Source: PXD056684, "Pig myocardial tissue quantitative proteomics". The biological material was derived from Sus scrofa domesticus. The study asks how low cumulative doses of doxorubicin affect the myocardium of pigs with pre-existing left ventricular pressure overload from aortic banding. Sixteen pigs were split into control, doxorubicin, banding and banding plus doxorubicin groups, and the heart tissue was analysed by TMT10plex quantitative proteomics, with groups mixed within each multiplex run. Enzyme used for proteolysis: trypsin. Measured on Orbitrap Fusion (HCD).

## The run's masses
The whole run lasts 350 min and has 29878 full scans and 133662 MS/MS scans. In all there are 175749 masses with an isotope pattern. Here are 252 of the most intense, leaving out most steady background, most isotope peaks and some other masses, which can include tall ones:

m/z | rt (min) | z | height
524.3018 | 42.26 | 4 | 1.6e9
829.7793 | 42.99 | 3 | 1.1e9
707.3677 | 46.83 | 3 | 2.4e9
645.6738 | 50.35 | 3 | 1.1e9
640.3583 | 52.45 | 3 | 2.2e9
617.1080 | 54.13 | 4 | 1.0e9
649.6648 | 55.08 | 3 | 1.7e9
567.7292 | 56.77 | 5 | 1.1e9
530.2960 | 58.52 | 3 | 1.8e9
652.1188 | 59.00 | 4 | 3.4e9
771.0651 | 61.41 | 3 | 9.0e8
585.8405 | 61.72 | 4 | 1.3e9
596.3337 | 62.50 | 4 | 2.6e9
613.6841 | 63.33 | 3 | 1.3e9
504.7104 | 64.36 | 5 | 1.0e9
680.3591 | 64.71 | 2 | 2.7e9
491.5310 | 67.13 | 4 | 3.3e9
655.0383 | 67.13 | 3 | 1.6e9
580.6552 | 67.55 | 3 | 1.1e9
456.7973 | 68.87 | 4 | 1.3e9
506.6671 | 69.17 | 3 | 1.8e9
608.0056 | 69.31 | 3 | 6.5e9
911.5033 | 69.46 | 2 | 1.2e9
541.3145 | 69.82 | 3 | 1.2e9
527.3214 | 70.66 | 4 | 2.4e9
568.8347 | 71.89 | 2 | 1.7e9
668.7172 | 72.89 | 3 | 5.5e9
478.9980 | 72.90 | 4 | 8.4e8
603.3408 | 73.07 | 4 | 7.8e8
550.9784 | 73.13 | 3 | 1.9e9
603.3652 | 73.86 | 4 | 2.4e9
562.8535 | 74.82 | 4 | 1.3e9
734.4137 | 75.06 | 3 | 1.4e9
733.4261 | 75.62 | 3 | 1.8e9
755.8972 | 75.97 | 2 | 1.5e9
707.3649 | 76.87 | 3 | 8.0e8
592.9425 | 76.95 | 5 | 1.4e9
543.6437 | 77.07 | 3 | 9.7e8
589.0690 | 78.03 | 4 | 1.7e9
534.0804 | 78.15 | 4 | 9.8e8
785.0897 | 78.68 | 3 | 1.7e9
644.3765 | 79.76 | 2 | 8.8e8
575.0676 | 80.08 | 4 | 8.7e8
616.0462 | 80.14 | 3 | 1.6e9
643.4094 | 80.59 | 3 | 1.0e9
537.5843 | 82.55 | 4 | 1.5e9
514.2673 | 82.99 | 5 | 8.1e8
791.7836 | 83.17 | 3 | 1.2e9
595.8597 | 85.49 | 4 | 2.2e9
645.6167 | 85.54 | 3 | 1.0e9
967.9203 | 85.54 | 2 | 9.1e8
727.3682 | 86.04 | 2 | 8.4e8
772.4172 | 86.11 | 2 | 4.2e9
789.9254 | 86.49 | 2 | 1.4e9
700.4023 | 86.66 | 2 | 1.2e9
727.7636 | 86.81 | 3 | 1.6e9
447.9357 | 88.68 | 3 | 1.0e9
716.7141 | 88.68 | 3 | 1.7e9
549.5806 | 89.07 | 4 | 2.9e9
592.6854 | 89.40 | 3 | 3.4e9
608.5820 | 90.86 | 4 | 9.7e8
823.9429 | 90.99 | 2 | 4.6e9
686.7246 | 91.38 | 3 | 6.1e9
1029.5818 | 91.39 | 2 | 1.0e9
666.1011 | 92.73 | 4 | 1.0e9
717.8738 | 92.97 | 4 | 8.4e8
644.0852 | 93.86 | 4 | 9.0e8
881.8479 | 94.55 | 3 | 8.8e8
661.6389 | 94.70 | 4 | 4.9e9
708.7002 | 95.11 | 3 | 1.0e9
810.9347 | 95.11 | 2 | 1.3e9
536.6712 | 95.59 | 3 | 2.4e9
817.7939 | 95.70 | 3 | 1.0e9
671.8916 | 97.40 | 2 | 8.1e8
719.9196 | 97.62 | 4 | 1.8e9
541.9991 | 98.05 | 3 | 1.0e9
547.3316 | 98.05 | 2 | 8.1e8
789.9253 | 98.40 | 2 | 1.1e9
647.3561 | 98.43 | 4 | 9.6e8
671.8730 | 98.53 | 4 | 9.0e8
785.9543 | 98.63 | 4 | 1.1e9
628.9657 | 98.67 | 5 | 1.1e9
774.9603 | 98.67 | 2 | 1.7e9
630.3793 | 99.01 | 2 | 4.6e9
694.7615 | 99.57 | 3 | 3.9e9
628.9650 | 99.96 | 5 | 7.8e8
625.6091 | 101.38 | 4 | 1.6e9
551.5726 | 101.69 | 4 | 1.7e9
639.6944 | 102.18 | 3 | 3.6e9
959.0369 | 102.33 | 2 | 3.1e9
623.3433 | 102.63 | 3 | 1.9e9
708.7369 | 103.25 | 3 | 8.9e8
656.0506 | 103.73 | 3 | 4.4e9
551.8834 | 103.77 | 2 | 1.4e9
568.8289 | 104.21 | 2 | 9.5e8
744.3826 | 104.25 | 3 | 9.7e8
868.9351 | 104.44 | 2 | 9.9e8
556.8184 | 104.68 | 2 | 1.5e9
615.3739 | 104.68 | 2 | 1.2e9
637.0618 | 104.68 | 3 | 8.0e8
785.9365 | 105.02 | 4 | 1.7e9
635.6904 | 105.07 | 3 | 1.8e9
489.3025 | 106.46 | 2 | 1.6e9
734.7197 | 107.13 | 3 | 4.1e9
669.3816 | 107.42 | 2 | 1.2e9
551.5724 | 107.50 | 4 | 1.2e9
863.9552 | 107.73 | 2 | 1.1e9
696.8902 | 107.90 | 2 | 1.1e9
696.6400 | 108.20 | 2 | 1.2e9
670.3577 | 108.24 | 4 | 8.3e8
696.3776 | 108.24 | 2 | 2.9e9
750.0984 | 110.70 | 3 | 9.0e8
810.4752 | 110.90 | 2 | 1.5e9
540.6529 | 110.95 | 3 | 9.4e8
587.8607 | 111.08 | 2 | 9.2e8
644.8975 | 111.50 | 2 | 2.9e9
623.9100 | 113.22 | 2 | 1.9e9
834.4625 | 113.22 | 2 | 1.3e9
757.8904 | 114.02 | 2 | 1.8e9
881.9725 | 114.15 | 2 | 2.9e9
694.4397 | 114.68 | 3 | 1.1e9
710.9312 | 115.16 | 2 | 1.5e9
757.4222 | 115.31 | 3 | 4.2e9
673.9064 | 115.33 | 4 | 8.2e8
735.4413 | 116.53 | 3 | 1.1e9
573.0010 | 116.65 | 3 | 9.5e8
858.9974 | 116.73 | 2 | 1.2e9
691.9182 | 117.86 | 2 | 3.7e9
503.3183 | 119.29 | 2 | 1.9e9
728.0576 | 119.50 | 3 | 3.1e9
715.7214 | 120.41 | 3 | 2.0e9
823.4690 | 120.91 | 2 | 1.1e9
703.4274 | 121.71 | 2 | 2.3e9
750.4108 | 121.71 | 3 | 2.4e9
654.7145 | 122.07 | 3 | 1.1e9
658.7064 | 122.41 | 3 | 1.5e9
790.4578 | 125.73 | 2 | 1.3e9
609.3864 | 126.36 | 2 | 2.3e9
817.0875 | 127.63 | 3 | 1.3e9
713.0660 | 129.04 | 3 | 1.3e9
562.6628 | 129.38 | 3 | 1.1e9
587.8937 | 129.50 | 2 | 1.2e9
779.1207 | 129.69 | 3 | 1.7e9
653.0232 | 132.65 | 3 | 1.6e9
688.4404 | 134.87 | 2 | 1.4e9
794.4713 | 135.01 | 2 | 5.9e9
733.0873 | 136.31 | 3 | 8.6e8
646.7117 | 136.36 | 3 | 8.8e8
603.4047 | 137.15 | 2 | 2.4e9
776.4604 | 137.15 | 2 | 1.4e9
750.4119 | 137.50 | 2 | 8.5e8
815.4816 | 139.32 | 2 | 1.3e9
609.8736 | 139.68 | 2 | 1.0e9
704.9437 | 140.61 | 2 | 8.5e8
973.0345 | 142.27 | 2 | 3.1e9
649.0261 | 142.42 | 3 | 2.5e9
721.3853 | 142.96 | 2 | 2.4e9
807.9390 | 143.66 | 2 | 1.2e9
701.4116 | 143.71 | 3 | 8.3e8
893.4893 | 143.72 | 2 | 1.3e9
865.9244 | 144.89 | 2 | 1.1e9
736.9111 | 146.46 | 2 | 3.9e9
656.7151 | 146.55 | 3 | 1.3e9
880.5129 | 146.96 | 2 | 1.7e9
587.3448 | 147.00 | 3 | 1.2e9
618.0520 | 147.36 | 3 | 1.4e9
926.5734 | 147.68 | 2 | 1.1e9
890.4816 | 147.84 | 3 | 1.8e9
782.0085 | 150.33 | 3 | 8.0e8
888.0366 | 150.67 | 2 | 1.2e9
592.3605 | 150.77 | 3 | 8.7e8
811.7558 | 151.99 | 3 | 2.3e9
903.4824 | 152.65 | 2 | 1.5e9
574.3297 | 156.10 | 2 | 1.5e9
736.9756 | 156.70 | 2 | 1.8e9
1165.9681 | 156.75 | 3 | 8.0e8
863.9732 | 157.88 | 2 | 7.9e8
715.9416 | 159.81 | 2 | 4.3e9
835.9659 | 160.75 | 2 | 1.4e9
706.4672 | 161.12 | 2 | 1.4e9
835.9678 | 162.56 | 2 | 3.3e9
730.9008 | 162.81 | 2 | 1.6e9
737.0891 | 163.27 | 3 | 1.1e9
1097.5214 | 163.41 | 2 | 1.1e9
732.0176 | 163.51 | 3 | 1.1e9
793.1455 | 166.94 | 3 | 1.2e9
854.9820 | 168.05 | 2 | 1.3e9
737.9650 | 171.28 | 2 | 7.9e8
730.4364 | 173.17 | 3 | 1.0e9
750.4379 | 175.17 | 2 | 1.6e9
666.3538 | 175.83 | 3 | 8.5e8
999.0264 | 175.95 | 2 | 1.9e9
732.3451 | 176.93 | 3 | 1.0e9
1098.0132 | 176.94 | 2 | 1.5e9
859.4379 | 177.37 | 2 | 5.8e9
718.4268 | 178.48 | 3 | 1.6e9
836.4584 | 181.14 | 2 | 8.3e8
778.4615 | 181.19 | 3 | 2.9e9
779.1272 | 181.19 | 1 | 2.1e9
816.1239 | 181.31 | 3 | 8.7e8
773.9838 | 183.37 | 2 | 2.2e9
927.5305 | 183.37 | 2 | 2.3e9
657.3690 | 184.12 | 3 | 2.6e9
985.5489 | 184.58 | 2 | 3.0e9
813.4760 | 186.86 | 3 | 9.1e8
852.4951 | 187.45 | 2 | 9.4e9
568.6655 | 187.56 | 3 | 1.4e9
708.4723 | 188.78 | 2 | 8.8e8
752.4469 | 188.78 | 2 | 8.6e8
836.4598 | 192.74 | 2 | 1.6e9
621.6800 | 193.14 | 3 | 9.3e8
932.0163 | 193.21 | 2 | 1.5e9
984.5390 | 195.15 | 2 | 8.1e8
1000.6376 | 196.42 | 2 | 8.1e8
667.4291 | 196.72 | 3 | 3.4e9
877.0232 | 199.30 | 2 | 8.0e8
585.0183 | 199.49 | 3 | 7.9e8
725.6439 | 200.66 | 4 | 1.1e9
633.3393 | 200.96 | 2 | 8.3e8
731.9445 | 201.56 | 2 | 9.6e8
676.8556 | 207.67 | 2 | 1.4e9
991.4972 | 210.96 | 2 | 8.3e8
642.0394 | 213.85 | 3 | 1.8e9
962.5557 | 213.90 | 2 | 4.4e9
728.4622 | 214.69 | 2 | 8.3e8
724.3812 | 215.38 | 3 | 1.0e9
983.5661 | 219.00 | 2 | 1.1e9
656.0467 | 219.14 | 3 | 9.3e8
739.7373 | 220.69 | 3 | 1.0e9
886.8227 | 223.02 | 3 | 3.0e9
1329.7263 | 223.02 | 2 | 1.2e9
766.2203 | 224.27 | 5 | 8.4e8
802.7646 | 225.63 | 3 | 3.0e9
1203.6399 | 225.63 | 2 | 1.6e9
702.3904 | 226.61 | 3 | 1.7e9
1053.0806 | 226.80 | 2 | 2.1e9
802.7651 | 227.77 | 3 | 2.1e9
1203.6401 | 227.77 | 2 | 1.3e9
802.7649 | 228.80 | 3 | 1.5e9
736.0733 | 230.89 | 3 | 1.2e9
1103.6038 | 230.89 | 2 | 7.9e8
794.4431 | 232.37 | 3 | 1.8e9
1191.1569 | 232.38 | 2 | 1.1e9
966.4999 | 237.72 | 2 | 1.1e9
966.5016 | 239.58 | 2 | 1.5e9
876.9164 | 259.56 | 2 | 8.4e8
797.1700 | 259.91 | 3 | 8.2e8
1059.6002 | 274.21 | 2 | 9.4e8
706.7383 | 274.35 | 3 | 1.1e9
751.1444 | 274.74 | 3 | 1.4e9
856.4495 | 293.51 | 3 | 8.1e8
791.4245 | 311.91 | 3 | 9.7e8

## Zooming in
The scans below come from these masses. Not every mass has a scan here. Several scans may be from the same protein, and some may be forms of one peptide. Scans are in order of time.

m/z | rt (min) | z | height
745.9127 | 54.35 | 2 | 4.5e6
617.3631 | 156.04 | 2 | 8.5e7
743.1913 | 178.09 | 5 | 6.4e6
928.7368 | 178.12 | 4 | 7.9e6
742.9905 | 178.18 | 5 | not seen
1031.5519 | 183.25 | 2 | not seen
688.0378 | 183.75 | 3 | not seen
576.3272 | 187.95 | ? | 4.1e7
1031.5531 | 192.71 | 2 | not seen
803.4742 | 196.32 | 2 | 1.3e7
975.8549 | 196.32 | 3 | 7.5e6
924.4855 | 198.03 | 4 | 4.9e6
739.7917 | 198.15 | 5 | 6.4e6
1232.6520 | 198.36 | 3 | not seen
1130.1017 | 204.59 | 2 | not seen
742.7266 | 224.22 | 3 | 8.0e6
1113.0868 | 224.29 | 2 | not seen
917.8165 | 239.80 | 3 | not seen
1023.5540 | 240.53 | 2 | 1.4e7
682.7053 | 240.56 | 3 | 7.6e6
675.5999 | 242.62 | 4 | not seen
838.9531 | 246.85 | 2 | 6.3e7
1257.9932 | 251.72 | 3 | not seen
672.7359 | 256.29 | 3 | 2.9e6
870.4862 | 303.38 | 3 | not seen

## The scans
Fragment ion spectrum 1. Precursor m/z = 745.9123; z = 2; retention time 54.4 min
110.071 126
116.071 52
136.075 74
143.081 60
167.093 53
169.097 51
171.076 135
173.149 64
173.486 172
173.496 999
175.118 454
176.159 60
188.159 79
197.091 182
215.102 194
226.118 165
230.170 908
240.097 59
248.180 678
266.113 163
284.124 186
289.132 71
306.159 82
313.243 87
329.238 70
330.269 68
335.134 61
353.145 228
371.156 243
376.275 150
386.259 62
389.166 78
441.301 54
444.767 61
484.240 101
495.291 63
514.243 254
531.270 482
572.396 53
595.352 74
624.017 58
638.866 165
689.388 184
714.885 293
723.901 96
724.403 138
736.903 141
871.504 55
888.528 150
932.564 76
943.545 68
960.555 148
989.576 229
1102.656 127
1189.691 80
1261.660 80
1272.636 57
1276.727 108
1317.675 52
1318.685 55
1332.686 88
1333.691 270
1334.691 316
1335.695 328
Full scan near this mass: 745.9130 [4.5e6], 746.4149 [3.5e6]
Candidate: [+42.0106]-ATSSLTK[+229.1629]PQMR
Certainty: 99%
Peak labels:
* 230.17 = whole tag
* 531.27 = y(4)
* 175.12 = y(1)
* 514.24 = y(4)-NH3
* 371.16 = b(4)-H2O
* 989.58 = y(6)
* 215.10 = b(2)
* 284.12 = b(3)-H2O
* 689.39 = y(10)++
* 197.09 = b(2)-H2O
* 638.87 = y(9)++
* 888.53 = y(5)
* 960.56 = b(7)
* 736.90 = prec-H2O++
* 1102.66 = y(7)
* 1276.73 = y(9)
* 484.24 = b(5)-H2O
* 306.16 = y(2)
* 1189.69 = y(8)
* 389.17 = b(4)
* 932.56 = a(7)
* 595.35 = y(8)++
* 289.13 = y(2)-NH3
* 495.29 = y(6)++
* 444.77 = y(5)++
* 871.50 = y(5)-NH3
* 572.40 = internal-LTK[+229.1629]

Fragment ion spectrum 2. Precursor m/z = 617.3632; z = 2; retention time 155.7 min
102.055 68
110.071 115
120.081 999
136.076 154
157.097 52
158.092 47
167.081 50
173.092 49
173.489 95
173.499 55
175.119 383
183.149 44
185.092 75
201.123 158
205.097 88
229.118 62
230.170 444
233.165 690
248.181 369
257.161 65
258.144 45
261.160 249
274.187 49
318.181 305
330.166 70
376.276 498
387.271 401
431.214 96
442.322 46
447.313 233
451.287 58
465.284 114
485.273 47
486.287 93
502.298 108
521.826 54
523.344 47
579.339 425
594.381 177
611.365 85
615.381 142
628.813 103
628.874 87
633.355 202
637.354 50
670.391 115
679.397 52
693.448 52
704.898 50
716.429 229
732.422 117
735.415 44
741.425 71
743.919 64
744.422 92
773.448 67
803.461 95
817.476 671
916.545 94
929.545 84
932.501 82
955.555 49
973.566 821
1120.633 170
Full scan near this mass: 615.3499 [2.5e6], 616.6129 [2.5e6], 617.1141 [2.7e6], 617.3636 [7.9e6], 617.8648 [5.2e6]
Candidate: none found

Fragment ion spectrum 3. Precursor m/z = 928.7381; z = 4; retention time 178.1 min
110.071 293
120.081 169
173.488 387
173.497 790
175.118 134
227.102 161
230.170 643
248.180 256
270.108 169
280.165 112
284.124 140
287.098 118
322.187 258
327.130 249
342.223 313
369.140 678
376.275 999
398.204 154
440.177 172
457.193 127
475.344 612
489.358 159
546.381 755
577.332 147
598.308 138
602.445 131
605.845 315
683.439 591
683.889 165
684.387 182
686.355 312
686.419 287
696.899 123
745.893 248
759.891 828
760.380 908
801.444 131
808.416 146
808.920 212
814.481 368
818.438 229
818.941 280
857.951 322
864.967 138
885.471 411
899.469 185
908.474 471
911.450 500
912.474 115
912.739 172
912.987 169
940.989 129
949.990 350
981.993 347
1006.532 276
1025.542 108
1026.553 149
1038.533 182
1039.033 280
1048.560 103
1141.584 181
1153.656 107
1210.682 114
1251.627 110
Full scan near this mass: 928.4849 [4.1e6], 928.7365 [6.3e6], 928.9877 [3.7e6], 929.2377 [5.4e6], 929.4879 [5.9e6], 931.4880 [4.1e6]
Candidate: [+229.1629]-SQAEDVRVEGAFPVTM[+15.9949]LPGDGVGPELMHAVK[+229.1629] isolated at M+1
Certainty: 98%
Peak labels:
* 376.28 = y(1)
* 759.89 = b(12)++
* 546.38 = y(3)
* 230.17 = whole tag
* 475.34 = y(2)
* 683.44 = y(4)
* 908.47 = b(15)++
* 814.48 = y(5)
* 981.99 = b(16)++
* 857.95 = b(14)++
* 605.85 = y(9)++
* 342.22 = y(4)++
* 686.36 = b(11)++
* 110.07 = imm(H)
* 1039.03 = b(17)++ M+1
* 818.94 = y(14)++ M+1
* 327.13 = internal-PGDG
* 818.44 = y(14)++
* 808.92 = b(13)++ M+1
* 899.47 = y(24)+++
* 684.39 = y(11)++ M+1
* 1038.53 = b(17)++
* 270.11 = internal-PGD
* 120.08 = imm(F)
* 683.89 = y(11)++
* 227.10 = internal-PE
* 577.33 = y(8)++
* 808.42 = b(13)++
* 284.12 = internal-GPE
* 1210.68 = y(9)
* 1153.66 = y(8)
* 1048.56 = y(18)++

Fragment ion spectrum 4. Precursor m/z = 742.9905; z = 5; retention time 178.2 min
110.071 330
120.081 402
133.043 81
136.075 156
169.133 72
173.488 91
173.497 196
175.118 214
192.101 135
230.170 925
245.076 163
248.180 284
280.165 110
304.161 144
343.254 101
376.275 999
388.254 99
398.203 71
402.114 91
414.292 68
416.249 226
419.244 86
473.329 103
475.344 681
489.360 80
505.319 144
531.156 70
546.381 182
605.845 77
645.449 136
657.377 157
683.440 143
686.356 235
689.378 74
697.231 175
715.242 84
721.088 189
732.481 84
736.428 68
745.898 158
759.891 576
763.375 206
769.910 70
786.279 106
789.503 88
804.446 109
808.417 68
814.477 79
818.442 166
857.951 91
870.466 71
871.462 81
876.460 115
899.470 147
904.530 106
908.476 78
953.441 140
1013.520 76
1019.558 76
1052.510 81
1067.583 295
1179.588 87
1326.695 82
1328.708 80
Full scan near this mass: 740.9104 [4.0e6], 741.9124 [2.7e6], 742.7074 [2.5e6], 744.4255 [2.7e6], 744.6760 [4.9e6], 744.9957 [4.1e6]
Candidate: [+229.1629]-SQAEDVRVEGAFPVTM[+15.9949]LPGDGVGPELMHAVK[+229.1629]
Certainty: 90%
Peak labels:
* 376.28 = y(1)
* 230.17 = whole tag
* 475.34 = y(2)
* 759.89 = b(12)++
* 120.08 = imm(F)
* 110.07 = imm(H)
* 686.36 = b(11)++
* 546.38 = y(3)
* 818.44 = y(14)++
* 899.47 = y(24)+++
* 683.44 = y(4)
* 857.95 = b(14)++
* 814.48 = y(5)
* 908.48 = b(15)++
* 605.85 = y(9)++
* 769.91 = y(13)++
* 808.42 = b(13)++

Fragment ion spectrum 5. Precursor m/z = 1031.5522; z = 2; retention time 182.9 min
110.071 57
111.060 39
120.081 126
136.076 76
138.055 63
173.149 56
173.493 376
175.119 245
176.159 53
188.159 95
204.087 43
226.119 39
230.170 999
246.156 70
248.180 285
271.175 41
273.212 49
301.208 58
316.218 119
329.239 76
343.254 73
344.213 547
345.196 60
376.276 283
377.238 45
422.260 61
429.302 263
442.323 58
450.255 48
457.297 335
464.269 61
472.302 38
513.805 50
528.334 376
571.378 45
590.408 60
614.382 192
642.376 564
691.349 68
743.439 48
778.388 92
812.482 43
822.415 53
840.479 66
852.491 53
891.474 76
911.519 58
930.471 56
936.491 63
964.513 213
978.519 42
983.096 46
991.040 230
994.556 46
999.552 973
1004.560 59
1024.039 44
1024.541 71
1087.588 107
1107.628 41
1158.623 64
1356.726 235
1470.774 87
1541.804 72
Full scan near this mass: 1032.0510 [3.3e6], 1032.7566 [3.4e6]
Candidate: [+229.1629]-NIANPTAM[+15.9949]LLSASNMLR
Certainty: 99%
Peak labels:
* 230.17 = whole tag
* 999.55 = prec-CH4SO++
* 642.38 = b(4)
* 344.21 = b(1)
* 528.33 = b(3)
* 457.30 = b(2)
* 429.30 = a(2)
* 175.12 = y(1)
* 1356.73 = y(13)-CH4SO
* 614.38 = a(4)
* 316.22 = a(1)
* 1087.59 = y(10)-CH4SO
* 778.39 = y(7)
* 1470.77 = y(14)-CH4SO
* 891.47 = y(8)
* 1541.80 = y(15)-CH4SO
* 691.35 = y(6)
* 840.48 = b(6)
* 1158.62 = y(11)-CH4SO
* 1004.56 = y(9)
* 911.52 = b(7)
* 994.56 = b(8)-CH4SO
* 812.48 = a(6)
* 271.18 = y(2)-NH3

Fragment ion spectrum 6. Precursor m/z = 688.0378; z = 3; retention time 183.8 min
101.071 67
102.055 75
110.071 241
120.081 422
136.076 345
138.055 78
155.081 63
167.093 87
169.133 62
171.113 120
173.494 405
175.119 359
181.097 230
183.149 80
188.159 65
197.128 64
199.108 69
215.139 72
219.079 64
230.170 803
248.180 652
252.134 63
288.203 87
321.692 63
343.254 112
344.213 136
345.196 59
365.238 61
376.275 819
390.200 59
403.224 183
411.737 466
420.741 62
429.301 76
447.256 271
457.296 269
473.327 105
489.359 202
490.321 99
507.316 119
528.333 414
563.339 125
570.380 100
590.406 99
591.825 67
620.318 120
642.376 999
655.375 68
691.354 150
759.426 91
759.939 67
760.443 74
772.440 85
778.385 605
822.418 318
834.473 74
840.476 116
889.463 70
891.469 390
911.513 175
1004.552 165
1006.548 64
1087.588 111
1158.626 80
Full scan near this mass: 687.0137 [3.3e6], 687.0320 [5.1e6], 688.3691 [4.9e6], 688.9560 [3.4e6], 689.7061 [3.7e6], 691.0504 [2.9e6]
The same neutral mass as scan 5, at another charge. Recurring here: scan 5's b(4), b(6), b(7), y(1), y(6), y(7), y(8) and y(9).
Candidate: [+229.1629]-NIANPTAM[+15.9949]LLSASNMLR
Certainty: 99%
Peak labels:
* 642.38 = b(4)
* 230.17 = whole tag
* 778.39 = y(7)
* 528.33 = b(3)
* 891.47 = y(8)
* 175.12 = y(1)
* 457.30 = b(2)
* 911.51 = b(7)
* 1004.55 = y(9)
* 691.35 = y(6)
* 344.21 = b(1)
* 620.32 = y(5)
* 840.48 = b(6)
* 1087.59 = y(10)-CH4SO
* 288.20 = y(2)
* 1158.63 = y(11)-CH4SO
* 429.30 = a(2)

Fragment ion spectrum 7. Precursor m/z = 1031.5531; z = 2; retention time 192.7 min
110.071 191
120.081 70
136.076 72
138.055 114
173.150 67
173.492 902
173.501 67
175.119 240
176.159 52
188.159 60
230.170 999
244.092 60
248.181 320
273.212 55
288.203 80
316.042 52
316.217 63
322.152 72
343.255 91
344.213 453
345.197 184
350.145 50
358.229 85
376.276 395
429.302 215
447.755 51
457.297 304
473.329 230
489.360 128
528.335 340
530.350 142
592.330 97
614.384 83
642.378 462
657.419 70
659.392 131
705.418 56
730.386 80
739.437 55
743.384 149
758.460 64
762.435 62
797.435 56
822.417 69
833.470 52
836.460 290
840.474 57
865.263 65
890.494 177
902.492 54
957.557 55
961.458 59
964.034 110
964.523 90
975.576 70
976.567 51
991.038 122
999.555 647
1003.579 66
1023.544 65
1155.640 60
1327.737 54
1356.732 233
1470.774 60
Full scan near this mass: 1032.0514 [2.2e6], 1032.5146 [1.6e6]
Same neutral mass as scan 6, at another charge, but 9 min later. A modification may sit on another residue here, which would move the fragments between the two sites. The peaks in common include that scan's b(1), b(2), b(3), b(4), b(6), y(1) and y(2).
Candidate: [+229.1629]-NIANPTAMLLSASNM[+15.9949]LR
Certainty: 85%
Close rivals: [+229.1629]-NIANPTAM[+15.9949]LLSASNMLR (confidence 10%)
The peaks do not settle the modification site.
Peak labels for the first candidate:
* 230.17 = whole tag
* 999.56 = prec-CH4SO++
* 642.38 = b(4)
* 344.21 = b(1)
* 528.34 = b(3)
* 457.30 = b(2)
* 175.12 = y(1)
* 1356.73 = y(13)-CH4SO
* 429.30 = a(2)
* 614.38 = a(4)
* 730.39 = y(7)-CH4SO
* 288.20 = y(2)
* 316.22 = a(1)
* 1155.64 = b(9)
* 1470.77 = y(14)-CH4SO
* 840.47 = b(6)
* 739.44 = b(5)

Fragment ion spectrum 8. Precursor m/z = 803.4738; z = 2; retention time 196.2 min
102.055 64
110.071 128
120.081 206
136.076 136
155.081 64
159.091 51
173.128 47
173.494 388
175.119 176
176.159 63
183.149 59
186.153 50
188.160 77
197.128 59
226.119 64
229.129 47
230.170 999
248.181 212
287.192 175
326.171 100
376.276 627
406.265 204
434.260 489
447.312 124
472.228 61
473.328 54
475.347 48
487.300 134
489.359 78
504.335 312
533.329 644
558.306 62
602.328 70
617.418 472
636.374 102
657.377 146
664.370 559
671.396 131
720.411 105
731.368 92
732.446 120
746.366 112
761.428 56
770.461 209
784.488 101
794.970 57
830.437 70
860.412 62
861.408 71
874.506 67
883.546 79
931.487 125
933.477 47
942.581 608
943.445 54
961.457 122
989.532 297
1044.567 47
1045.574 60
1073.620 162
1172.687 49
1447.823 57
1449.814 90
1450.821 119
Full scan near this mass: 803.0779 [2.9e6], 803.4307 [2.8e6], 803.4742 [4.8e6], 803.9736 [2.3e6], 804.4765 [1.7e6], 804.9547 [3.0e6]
Candidate: [+229.1629]-GFVMPLDLGAK[+229.1629]
Certainty: 99%
Peak labels:
* 230.17 = whole tag
* 533.33 = b(3)
* 376.28 = y(1)
* 942.58 = y(7)
* 664.37 = b(4)
* 434.26 = b(2)
* 617.42 = y(4)
* 504.34 = y(3)
* 989.53 = b(7)
* 120.08 = imm(F)
* 406.27 = a(2)
* 287.19 = b(1)
* 1073.62 = y(8)
* 447.31 = y(2)
* 732.45 = y(5)
* 636.37 = a(4)
* 326.17 = internal-PLD
* 874.51 = b(6)
* 761.43 = b(5)
* 1172.69 = y(9)
Probably mixed in: [+229.1629]-WNTDNTLGTEITVEDQLAR, charge 3, m/z 802.41; its peaks: y(1) 175.12, y(4) 487.30, y(5) 602.33, y(6) 731.37, b(4) 746.37, y(7) 830.44, b(5) 860.41, y(8) 931.49, b(6) 961.46, y(9) 1044.57

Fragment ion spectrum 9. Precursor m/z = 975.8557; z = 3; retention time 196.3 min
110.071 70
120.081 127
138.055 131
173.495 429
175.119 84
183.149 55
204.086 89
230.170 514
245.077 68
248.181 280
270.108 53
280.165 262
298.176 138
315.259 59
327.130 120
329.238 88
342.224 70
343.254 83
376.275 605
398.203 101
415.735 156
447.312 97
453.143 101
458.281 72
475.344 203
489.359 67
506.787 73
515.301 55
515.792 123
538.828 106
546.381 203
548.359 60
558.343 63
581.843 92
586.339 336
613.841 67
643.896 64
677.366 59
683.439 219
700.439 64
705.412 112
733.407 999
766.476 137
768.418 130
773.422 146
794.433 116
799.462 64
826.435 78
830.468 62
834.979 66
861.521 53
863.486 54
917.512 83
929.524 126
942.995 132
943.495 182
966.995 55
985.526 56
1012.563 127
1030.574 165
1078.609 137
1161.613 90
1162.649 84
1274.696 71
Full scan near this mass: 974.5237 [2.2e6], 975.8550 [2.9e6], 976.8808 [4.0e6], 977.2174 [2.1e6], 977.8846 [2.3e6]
Compared with scan 4, the neutral mass is about 785.37 Da lighter. Shared peaks include scan 4's y(1), y(2), y(3) and y(4).
Candidate: [+229.1629]-VEGAFPVTMLPGDGVGPELM[+15.9949]HAVK[+229.1629]
Certainty: 99%
Peak labels:
* 733.41 = b(5)
* 376.28 = y(1)
* 230.17 = whole tag
* 586.34 = b(4)
* 280.17 = internal-PVT-H2O
* 683.44 = y(4)
* 475.34 = y(2)
* 546.38 = y(3)
* 1030.57 = b(8)
* 298.18 = internal-PVT
* 766.48 = y(5)-CH4SO
* 1012.56 = b(8)-H2O
* 120.08 = imm(F)
* 929.52 = b(7)
* 327.13 = internal-PGDG
* 794.43 = y(14)-CH4SO++
* 705.41 = a(5)
* 581.84 = y(9)-CH4SO++
* 1161.61 = b(9)
* 329.24 = b(1)
* 826.44 = y(14)++
* 458.28 = b(2)
* 1274.70 = b(10)
* 110.07 = imm(H)
* 342.22 = y(4)++
* 613.84 = y(9)++
* 558.34 = a(4)
* 515.30 = b(3)
* 270.11 = internal-PGD

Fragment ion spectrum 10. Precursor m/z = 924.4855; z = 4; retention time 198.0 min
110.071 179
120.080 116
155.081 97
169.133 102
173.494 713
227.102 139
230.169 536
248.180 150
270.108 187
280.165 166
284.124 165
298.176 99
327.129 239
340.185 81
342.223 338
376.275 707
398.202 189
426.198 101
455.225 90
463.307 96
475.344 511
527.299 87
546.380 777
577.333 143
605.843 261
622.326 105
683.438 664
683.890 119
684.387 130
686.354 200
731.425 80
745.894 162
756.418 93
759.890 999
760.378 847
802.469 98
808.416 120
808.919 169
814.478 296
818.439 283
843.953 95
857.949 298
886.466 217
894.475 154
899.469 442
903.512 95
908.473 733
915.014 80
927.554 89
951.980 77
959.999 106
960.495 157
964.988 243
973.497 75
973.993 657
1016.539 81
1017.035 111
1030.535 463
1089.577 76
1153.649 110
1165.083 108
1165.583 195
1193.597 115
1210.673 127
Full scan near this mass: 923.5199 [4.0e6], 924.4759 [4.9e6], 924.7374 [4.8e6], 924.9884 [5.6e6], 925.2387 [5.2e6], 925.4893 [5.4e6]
Against scan 4, the neutral mass is about 16.00 Da lighter. The peaks in common include that scan's b(15)++, y(1), y(2), y(3), y(4), y(5), y(9)++ and y(14)++.
Candidate: [+229.1629]-SQAEDVRVEGAFPVTMLPGDGVGPELMHAVK[+229.1629]
Certainty: 99%
Peak labels:
* 759.89 = b(12)++
* 546.38 = y(3)
* 908.47 = b(15)++
* 376.28 = y(1)
* 683.44 = y(4)
* 973.99 = b(16)++
* 230.17 = whole tag
* 475.34 = y(2)
* 1030.54 = b(17)++
* 899.47 = b(15)-H2O++
* 342.22 = y(4)++
* 857.95 = b(14)++
* 814.48 = y(5)
* 818.44 = y(14)++
* 605.84 = y(9)++
* 964.99 = b(16)-H2O++
* 327.13 = internal-PGDG
* 686.35 = b(11)++
* 1165.58 = b(20)++ M+1
* 270.11 = internal-PGD
* 110.07 = imm(H)
* 808.92 = b(13)++ M+1
* 280.17 = internal-PVT-H2O
* 284.12 = internal-GPE
* 577.33 = y(8)++
* 227.10 = internal-PE
* 684.39 = y(11)++ M+1
* 1210.67 = y(9)
* 808.42 = b(13)++
* 683.89 = y(11)++
* 120.08 = imm(F)
* 1193.60 = b(21)++
* 1153.65 = y(8)
* 1165.08 = b(20)++
* 622.33 = b(9)++
* 426.20 = internal-PGDGV
* 298.18 = internal-PVT
* 155.08 = internal-PG
* 927.55 = y(6)
* 340.19 = internal-PEL

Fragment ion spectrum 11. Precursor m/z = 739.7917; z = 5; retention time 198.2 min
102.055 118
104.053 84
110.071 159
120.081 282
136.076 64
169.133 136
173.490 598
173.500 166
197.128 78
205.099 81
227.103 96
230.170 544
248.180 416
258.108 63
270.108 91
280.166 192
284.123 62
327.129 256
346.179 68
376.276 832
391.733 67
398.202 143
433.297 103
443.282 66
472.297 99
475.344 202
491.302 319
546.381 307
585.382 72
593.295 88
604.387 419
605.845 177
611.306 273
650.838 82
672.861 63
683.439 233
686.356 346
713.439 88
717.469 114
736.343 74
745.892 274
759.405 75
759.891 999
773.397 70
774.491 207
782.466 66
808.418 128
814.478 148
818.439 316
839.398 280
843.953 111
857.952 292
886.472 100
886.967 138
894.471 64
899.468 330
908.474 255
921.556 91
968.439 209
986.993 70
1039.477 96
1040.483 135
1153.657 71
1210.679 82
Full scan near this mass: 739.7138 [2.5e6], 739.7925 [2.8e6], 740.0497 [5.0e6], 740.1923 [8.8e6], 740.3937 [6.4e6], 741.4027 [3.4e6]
Same neutral mass as scan 10, in a different charge state and at about the same time. Shared peaks include that scan's y(2), y(3), y(4), y(5), y(8), y(9), y(9)++ and y(14)++.
Candidate: [+229.1629]-SQAEDVRVEGAFPVTMLPGDGVGPELMHAVK[+229.1629]
Certainty: 90%
Peak labels:
* 759.89 = b(12)++
* 376.28 = y(1)
* 230.17 = whole tag
* 686.36 = b(11)++
* 899.47 = b(15)-H2O++
* 818.44 = y(14)++
* 546.38 = y(3)
* 857.95 = b(14)++
* 120.08 = imm(F)
* 327.13 = internal-PGDG
* 908.47 = b(15)++
* 683.44 = y(4)
* 475.34 = y(2)
* 605.85 = y(9)++
* 110.07 = imm(H)
* 814.48 = y(5)
* 169.13 = internal-PV-CO
* 808.42 = b(13)++
* 102.06 = imm(E)
* 227.10 = internal-PE
* 270.11 = internal-PGD
* 104.05 = imm(M)
* 650.84 = b(10)++
* 1210.68 = y(9)
* 197.13 = internal-PV
* 1153.66 = y(8)
* 346.18 = internal-TML
* 258.11 = internal-EGA
* 284.12 = internal-GPE
Probably mixed in: [+229.1629]-YMSPMEAQEFGILDK[+229.1629], charge 3, m/z 739.72; its peaks: y(2) 491.30, y(3) 604.39, b(3) 611.31, y(4) 717.47, y(5) 774.49, b(5) 839.40, y(6) 921.56, b(6) 968.44, b(7) 1039.48

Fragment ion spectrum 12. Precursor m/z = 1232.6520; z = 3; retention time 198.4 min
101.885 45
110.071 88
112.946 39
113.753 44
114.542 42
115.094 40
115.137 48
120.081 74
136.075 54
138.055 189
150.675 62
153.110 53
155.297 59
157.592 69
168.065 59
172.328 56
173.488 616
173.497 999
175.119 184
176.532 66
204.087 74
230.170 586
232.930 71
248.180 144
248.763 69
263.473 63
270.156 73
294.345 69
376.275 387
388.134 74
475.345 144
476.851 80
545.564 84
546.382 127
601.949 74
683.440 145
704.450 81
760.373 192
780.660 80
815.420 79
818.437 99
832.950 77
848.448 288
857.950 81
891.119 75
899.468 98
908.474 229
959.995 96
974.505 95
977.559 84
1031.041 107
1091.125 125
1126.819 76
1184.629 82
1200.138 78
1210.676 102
Candidate: [+229.1629]-SQAEDVRVEGAFPVTMLPGDGVGPELMHAVK[+229.1629] isolated at M+1
Certainty: 90%
Peak labels:
* 230.17 = whole tag
* 376.28 = y(1)
* 908.47 = b(15)++
* 760.37 = b(5)
* 683.44 = y(4)
* 475.35 = y(2)
* 546.38 = y(3)
* 1210.68 = y(9)
* 818.44 = y(14)++
* 899.47 = b(15)-H2O++
* 110.07 = imm(H)
* 857.95 = b(14)++
* 120.08 = imm(F)

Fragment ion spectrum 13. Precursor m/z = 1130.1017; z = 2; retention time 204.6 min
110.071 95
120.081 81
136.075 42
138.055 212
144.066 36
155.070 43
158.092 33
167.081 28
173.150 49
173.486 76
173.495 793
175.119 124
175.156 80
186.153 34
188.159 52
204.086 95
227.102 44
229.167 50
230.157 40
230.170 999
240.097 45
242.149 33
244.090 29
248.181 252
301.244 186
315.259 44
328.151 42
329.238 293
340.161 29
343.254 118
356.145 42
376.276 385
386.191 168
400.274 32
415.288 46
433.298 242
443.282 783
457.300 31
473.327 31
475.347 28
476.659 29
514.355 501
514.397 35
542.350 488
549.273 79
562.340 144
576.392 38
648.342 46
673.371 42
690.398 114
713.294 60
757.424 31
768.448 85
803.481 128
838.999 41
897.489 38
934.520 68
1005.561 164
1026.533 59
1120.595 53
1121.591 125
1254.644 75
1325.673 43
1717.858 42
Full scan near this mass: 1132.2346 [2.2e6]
Candidate: [+229.1629]-VNVPEEELDAMLQEGK[+229.1629]
Certainty: 99%
Peak labels:
* 230.17 = whole tag
* 443.28 = b(2)
* 514.36 = a(3)
* 542.35 = b(3)
* 376.28 = y(1)
* 329.24 = b(1)
* 433.30 = y(2)
* 301.24 = a(1)
* 1005.56 = y(7)
* 562.34 = y(3)
* 803.48 = y(5)
* 1121.59 = prec-NH3++
* 690.40 = y(4)
* 768.45 = b(5)
* 1254.64 = b(9)
* 934.52 = y(6)
* 713.29 = internal-PEEELD
* 1026.53 = b(7)
* 1120.60 = y(8)
* 415.29 = a(2)
* 227.10 = internal-PE
* 1325.67 = b(10)
* 356.15 = internal-PEE
* 673.37 = y(4)-NH3
* 1717.86 = y(13)
* 897.49 = b(6)
* 242.15 = internal-LQ

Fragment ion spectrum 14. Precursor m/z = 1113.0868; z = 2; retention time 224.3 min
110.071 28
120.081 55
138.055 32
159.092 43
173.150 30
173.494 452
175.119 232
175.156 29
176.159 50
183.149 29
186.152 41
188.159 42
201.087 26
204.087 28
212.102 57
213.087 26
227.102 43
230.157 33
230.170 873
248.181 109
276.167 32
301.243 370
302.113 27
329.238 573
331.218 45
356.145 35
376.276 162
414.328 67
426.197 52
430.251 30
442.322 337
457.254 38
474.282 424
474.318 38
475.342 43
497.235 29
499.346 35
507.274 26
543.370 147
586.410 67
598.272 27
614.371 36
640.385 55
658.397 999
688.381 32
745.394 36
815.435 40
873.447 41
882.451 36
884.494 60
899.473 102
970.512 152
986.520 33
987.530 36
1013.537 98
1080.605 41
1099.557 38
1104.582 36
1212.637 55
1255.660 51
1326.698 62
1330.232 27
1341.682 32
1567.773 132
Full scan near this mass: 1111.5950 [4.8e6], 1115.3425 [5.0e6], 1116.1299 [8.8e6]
Candidate: [+229.1629]-VITDPEELEAPNVDWLR
Certainty: 99%
Peak labels:
* 658.40 = b(4)
* 230.17 = whole tag
* 329.24 = b(1)
* 474.28 = y(3)
* 301.24 = a(1)
* 442.32 = b(2)
* 175.12 = y(1)
* 970.51 = y(8)
* 543.37 = b(3)
* 1567.77 = y(13)
* 899.47 = y(7)
* 1013.54 = b(7)
* 414.33 = a(2)
* 1326.70 = b(10)
* 884.49 = b(6)
* 212.10 = internal-PN
* 640.39 = b(4)-H2O
* 1212.64 = y(10)
* 426.20 = internal-PNVD
* 1255.66 = b(9)
* 227.10 = internal-PE
* 159.09 = imm(W)
* 1099.56 = y(9)
* 457.25 = y(3)-NH3
* 882.45 = y(7)-NH3
* 1104.58 = prec-NH3++
* 356.15 = internal-PEE
* 688.38 = y(5)
* 1341.68 = y(11)
* 302.11 = internal-DW
* 598.27 = internal-PEELE
* 201.09 = internal-EA
* 213.09 = internal-DP

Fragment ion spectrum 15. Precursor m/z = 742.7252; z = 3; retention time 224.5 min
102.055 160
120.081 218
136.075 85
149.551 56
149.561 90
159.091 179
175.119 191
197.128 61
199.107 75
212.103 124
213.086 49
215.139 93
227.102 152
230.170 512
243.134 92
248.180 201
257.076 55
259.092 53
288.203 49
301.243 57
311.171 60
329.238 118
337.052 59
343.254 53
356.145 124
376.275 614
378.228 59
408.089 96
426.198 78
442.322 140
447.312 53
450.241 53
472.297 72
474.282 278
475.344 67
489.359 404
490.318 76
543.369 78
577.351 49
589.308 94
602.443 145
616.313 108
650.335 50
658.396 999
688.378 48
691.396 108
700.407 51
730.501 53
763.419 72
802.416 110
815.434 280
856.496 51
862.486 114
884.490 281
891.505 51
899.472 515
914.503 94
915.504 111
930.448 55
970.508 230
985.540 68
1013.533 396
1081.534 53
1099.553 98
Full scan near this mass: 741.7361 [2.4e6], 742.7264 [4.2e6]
Candidate: [+229.1629]-VITDPEELEAPNVDWLR isolated at M+1
Certainty: 99%
Peak labels:
* 658.40 = b(4)
* 899.47 = y(7)
* 230.17 = whole tag
* 1013.53 = b(7)
* 884.49 = b(6)
* 474.28 = y(3)
* 970.51 = y(8)
* 175.12 = y(1)
* 159.09 = imm(W)
* 102.06 = imm(E)
* 227.10 = internal-PE
* 442.32 = b(2)
* 212.10 = internal-PN
* 356.15 = internal-PEE
* 329.24 = b(1)
* 802.42 = y(6)
* 1099.55 = y(9)
* 589.31 = y(4)
* 215.14 = internal-IT
* 243.13 = internal-EL
* 543.37 = b(3)
* 426.20 = internal-PNVD
* 199.11 = internal-PE-CO
* 985.54 = a(7)
* 197.13 = internal-IT-H2O
* 311.17 = internal-PNV
* 301.24 = a(1)
* 1081.53 = y(9)-H2O
* 450.24 = y(7)++
* 259.09 = internal-EE
* 856.50 = a(6)
* 213.09 = internal-DP
* 288.20 = y(2)
* 688.38 = y(5)

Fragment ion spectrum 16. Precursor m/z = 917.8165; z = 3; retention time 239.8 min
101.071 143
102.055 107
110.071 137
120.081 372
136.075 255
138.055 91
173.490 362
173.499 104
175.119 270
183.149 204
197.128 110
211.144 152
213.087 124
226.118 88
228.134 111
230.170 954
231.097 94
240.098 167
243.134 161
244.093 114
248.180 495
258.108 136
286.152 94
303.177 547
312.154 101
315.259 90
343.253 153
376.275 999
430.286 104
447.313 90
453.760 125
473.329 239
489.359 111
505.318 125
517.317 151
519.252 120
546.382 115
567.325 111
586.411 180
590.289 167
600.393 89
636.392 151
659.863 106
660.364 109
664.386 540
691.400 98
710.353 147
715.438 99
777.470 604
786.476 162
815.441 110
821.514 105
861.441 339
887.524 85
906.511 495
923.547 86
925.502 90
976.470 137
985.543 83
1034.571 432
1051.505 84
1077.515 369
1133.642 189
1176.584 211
Candidate: [+229.1629]-LSSFLEQVQGSGLVTDGTLATDQR
Certainty: 99%
Peak labels:
* 230.17 = whole tag
* 777.47 = b(5)
* 303.18 = y(2)
* 664.39 = b(4)
* 906.51 = b(6)
* 1034.57 = b(7)
* 120.08 = imm(F)
* 1077.52 = y(10)
* 861.44 = y(8)
* 175.12 = y(1)
* 1176.58 = y(11)
* 1133.64 = b(8)
* 240.10 = internal-EQ-H2O
* 590.29 = y(5)
* 243.13 = internal-LE
* 343.25 = b(1)
* 517.32 = b(3)
* 636.39 = a(4)
* 101.07 = imm(Q)
* 976.47 = y(9)
* 258.11 = internal-EQ
* 519.25 = y(4)
* 244.09 = internal-DQ
* 228.13 = internal-QV
* 102.06 = imm(E)
* 430.29 = b(2)
* 286.15 = y(2)-NH3
* 315.26 = a(1)

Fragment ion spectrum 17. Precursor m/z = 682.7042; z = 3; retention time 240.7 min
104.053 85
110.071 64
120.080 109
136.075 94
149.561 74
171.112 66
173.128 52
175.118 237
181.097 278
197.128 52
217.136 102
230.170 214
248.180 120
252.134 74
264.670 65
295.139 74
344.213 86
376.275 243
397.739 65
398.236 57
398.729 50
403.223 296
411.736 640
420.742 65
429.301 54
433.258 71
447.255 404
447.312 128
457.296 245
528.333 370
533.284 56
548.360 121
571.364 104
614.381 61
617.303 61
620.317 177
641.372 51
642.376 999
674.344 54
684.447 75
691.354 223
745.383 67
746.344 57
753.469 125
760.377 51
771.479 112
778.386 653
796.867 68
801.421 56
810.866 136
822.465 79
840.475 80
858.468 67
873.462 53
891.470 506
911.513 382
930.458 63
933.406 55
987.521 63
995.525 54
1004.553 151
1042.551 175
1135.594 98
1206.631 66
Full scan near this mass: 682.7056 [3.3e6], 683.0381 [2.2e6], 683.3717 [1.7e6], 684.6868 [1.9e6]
Compared with scan 5, the neutral mass is about 16.00 Da lighter. The peaks in common include scan 5's b(4), b(6), b(7), y(1), y(6), y(7), y(8) and y(9).
Candidate: [+229.1629]-NIANPTAMLLSASNMLR
Certainty: 99%
Peak labels:
* 642.38 = b(4)
* 778.39 = y(7)
* 891.47 = y(8)
* 911.51 = b(7)
* 528.33 = b(3)
* 457.30 = b(2)
* 175.12 = y(1)
* 691.35 = y(6)
* 230.17 = whole tag
* 620.32 = y(5)
* 1042.55 = b(8)
* 1004.55 = y(9)
* 1135.59 = y(10)
* 344.21 = b(1)
* 104.05 = imm(M)
* 840.48 = b(6)
* 822.47 = b(6)-H2O
* 1206.63 = y(11)
* 987.52 = y(9)-NH3
* 614.38 = a(4)
* 533.28 = y(4)
* 429.30 = a(2)
* 873.46 = y(8)-H2O
* 760.38 = y(7)-H2O

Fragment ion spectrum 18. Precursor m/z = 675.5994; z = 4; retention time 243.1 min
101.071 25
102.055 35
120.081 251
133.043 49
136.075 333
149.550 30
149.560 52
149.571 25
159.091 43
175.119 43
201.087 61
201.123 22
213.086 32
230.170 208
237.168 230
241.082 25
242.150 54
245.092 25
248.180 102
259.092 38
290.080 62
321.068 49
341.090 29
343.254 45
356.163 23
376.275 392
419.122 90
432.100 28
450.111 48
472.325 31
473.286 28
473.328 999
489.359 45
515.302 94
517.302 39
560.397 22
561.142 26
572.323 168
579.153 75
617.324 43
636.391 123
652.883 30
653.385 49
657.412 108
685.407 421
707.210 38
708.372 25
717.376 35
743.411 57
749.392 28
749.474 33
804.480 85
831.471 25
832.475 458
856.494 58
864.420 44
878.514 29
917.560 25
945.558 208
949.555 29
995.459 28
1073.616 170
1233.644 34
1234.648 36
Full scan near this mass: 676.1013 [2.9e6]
Candidate: [+229.1629]-LGDGLFLQC[+57.0215]C[+57.0215]EEVAELYPK[+229.1629]
Certainty: 99%
Peak labels:
* 473.33 = y(2)
* 832.48 = b(6)
* 685.41 = b(5)
* 376.28 = y(1)
* 136.08 = imm(Y)
* 120.08 = imm(F)
* 237.17 = y(2)++
* 945.56 = b(7)
* 230.17 = whole tag
* 1073.62 = b(8)
* 572.32 = b(4)
* 636.39 = y(3)
* 657.41 = a(5)
* 515.30 = b(3)
* 419.12 = internal-C[+57.0215]EE
* 804.48 = a(6)
* 579.15 = internal-C[+57.0215]C[+57.0215]EE
* 290.08 = internal-C[+57.0215]E
* 201.09 = internal-AE
* 242.15 = internal-LQ
* 133.04 = imm(C(cam))
* 321.07 = internal-C[+57.0215]C[+57.0215]
* 450.11 = internal-C[+57.0215]C[+57.0215]E
* 343.25 = b(1)
* 259.09 = internal-EE
* 1234.65 = b(9) M+1
* 102.06 = imm(E)
* 1233.64 = b(9)
* 749.47 = y(4)
* 949.56 = y(6)
* 878.51 = y(5)
* 432.10 = internal-C[+57.0215]C[+57.0215]E-H2O
* 917.56 = a(7)
* 101.07 = imm(Q)
* 241.08 = internal-EE-H2O

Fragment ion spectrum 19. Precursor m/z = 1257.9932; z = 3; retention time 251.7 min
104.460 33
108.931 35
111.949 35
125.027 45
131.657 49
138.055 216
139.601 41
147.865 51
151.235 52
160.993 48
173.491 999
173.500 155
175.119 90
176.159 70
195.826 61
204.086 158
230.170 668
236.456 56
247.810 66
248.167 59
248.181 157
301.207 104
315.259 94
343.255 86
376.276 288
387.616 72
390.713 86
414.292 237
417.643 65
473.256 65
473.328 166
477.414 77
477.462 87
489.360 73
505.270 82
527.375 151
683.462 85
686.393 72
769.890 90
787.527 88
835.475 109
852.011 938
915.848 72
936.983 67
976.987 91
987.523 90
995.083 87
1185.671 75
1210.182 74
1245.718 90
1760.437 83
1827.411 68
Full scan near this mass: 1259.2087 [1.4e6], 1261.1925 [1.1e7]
Candidate: unassigned

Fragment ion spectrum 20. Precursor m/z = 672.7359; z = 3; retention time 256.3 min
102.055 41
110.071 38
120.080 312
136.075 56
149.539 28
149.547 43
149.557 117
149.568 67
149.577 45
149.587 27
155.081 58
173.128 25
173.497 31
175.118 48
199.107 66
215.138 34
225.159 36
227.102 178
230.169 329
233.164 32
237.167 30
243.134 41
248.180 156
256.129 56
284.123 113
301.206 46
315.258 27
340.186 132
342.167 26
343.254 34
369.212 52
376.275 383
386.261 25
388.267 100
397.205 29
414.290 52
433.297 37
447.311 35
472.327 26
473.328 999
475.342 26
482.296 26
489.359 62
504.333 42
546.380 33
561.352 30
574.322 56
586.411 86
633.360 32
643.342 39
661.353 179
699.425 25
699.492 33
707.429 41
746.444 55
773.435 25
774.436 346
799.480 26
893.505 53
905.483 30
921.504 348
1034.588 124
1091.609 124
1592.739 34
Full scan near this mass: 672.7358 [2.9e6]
Candidate: [+229.1629]-ALC[+57.0215]SLFIGPELIPK[+229.1629]
Certainty: 99%
Peak labels:
* 473.33 = y(2)
* 376.28 = y(1)
* 921.50 = b(6)
* 774.44 = b(5)
* 230.17 = whole tag
* 120.08 = imm(F)
* 661.35 = b(4)
* 227.10 = internal-PE
* 340.19 = internal-PEL
* 1034.59 = b(7)
* 1091.61 = b(8)
* 284.12 = internal-GPE
* 586.41 = y(3)
* 199.11 = internal-PE-CO
* 155.08 = internal-GP
* 574.32 = b(3)
* 746.44 = a(5)
* 893.51 = a(6)
* 414.29 = b(2)
* 301.21 = b(1)
* 102.06 = imm(E)
* 243.13 = internal-EL
* 643.34 = b(4)-H2O
* 215.14 = internal-EL-CO
* 699.49 = y(4)
* 633.36 = a(4)
* 237.17 = y(2)++
* 397.21 = internal-IGPE

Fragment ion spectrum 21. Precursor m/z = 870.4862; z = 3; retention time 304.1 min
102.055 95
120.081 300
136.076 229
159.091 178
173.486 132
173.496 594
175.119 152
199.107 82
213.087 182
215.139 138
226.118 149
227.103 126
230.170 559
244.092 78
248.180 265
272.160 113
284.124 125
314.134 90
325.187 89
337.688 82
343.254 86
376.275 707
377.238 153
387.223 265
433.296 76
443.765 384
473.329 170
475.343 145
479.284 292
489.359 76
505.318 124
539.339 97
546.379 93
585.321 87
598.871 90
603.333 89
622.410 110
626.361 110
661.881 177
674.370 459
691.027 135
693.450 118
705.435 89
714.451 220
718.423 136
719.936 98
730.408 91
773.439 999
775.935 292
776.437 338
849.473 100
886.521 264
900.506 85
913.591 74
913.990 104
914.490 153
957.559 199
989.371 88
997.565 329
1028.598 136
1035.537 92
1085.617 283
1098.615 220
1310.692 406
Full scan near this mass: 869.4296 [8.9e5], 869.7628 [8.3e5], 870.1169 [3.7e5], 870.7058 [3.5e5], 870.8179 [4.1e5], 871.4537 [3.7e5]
Candidate: [+229.1629]-FPEAVLAAGLTPDTPADILALER
Certainty: 99%
Peak labels:
* 773.44 = b(5)
* 230.17 = whole tag
* 674.37 = b(4)
* 1310.69 = y(12)
* 997.57 = y(9)
* 120.08 = imm(F)
* 1085.62 = b(9)
* 886.52 = b(6)
* 1098.62 = y(10)
* 714.45 = y(6)
* 957.56 = b(7)
* 377.24 = b(1)
* 175.12 = y(1)
* 1028.60 = b(8)
* 284.12 = internal-PAD
* 272.16 = internal-GLT
* 102.06 = imm(E)
* 314.13 = internal-TPD
* 603.33 = b(3)
* 585.32 = b(3)-H2O
* 900.51 = y(8)

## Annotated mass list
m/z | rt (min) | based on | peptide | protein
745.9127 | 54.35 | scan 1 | [+42.0106]-ATSSLTK[+229.1629]PQMR | COX6C
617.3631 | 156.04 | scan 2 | unlabelled | -
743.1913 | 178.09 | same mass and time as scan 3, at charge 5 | [+229.1629]-SQAEDVRVEGAFPVTM[+15.9949]LPGDGVGPELMHAVK[+229.1629] isolated at M+1 | Isocitrate dehydrogenase [NAD] subunit, mitochondrial (A0A480P340)
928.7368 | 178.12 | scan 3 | [+229.1629]-SQAEDVRVEGAFPVTM[+15.9949]LPGDGVGPELMHAVK[+229.1629] isolated at M+1 | Isocitrate dehydrogenase [NAD] subunit, mitochondrial (A0A480P340)
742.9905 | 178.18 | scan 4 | [+229.1629]-SQAEDVRVEGAFPVTM[+15.9949]LPGDGVGPELMHAVK[+229.1629] | Isocitrate dehydrogenase [NAD] subunit, mitochondrial (A0A480P340)
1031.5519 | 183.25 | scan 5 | [+229.1629]-NIANPTAM[+15.9949]LLSASNMLR | Isocitrate dehydrogenase [NAD] subunit, mitochondrial (A0A480P340)
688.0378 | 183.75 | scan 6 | [+229.1629]-NIANPTAM[+15.9949]LLSASNMLR | Isocitrate dehydrogenase [NAD] subunit, mitochondrial (A0A480P340)
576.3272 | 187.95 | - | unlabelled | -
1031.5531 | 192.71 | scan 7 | [+229.1629]-NIANPTAMLLSASNM[+15.9949]LR (site uncertain) | Isocitrate dehydrogenase [NAD] subunit, mitochondrial (A0A480P340)
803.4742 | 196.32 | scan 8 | [+229.1629]-GFVMPLDLGAK[+229.1629] | D2HGDH
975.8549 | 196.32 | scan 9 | [+229.1629]-VEGAFPVTMLPGDGVGPELM[+15.9949]HAVK[+229.1629] | Isocitrate dehydrogenase [NAD] subunit, mitochondrial (A0A480P340)
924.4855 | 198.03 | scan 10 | [+229.1629]-SQAEDVRVEGAFPVTMLPGDGVGPELMHAVK[+229.1629] | Isocitrate dehydrogenase [NAD] subunit, mitochondrial (A0A480P340)
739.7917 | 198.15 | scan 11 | [+229.1629]-SQAEDVRVEGAFPVTMLPGDGVGPELMHAVK[+229.1629] | Isocitrate dehydrogenase [NAD] subunit, mitochondrial (A0A480P340)
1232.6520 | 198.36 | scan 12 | [+229.1629]-SQAEDVRVEGAFPVTMLPGDGVGPELMHAVK[+229.1629] isolated at M+1 | Isocitrate dehydrogenase [NAD] subunit, mitochondrial (A0A480P340)
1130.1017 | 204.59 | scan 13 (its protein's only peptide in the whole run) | [+229.1629]-VNVPEEELDAMLQEGK[+229.1629] | MYL7 (rests on one peptide)
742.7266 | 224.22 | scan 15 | [+229.1629]-VITDPEELEAPNVDWLR isolated at M+1 | D2HGDH
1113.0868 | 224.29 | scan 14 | [+229.1629]-VITDPEELEAPNVDWLR | D2HGDH
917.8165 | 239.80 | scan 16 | [+229.1629]-LSSFLEQVQGSGLVTDGTLATDQR | D2HGDH
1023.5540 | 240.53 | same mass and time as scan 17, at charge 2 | [+229.1629]-NIANPTAMLLSASNMLR | Isocitrate dehydrogenase [NAD] subunit, mitochondrial (A0A480P340)
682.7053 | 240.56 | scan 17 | [+229.1629]-NIANPTAMLLSASNMLR | Isocitrate dehydrogenase [NAD] subunit, mitochondrial (A0A480P340)
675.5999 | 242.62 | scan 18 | [+229.1629]-LGDGLFLQC[+57.0215]C[+57.0215]EEVAELYPK[+229.1629] | Isocitrate dehydrogenase [NAD] subunit, mitochondrial (A0A480P340)
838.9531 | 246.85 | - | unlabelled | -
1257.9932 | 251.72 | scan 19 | unlabelled | -
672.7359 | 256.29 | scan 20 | [+229.1629]-ALC[+57.0215]SLFIGPELIPK[+229.1629] | Threonine synthase-like 2 (A0A8D1QZ96)
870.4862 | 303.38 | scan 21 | [+229.1629]-FPEAVLAAGLTPDTPADILALER | Threonine synthase-like 2 (A0A8D1QZ96)

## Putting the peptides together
- Scans 3, 4, 5, 6, 7, 9, 10, 11, 12, 17 and 18: 4 peptides of Isocitrate dehydrogenase [NAD] subunit, mitochondrial (A0A480P340). These scans cover residues 38-68, 224-242 and 318-334 of its 385 residues.
- Scans 8, 14, 15 and 16: 3 peptides of D-2-hydroxyglutarate dehydrogenase, mitochondrial (D2HGDH, A0A8D0W726). These scans cover residues 146-162, 253-263 and 422-445 of its 723 residues.
- Scans 20 and 21: 2 peptides of Threonine synthase-like 2 (A0A8D1QZ96). These scans cover residues 129-142 and 496-518 of its 556 residues.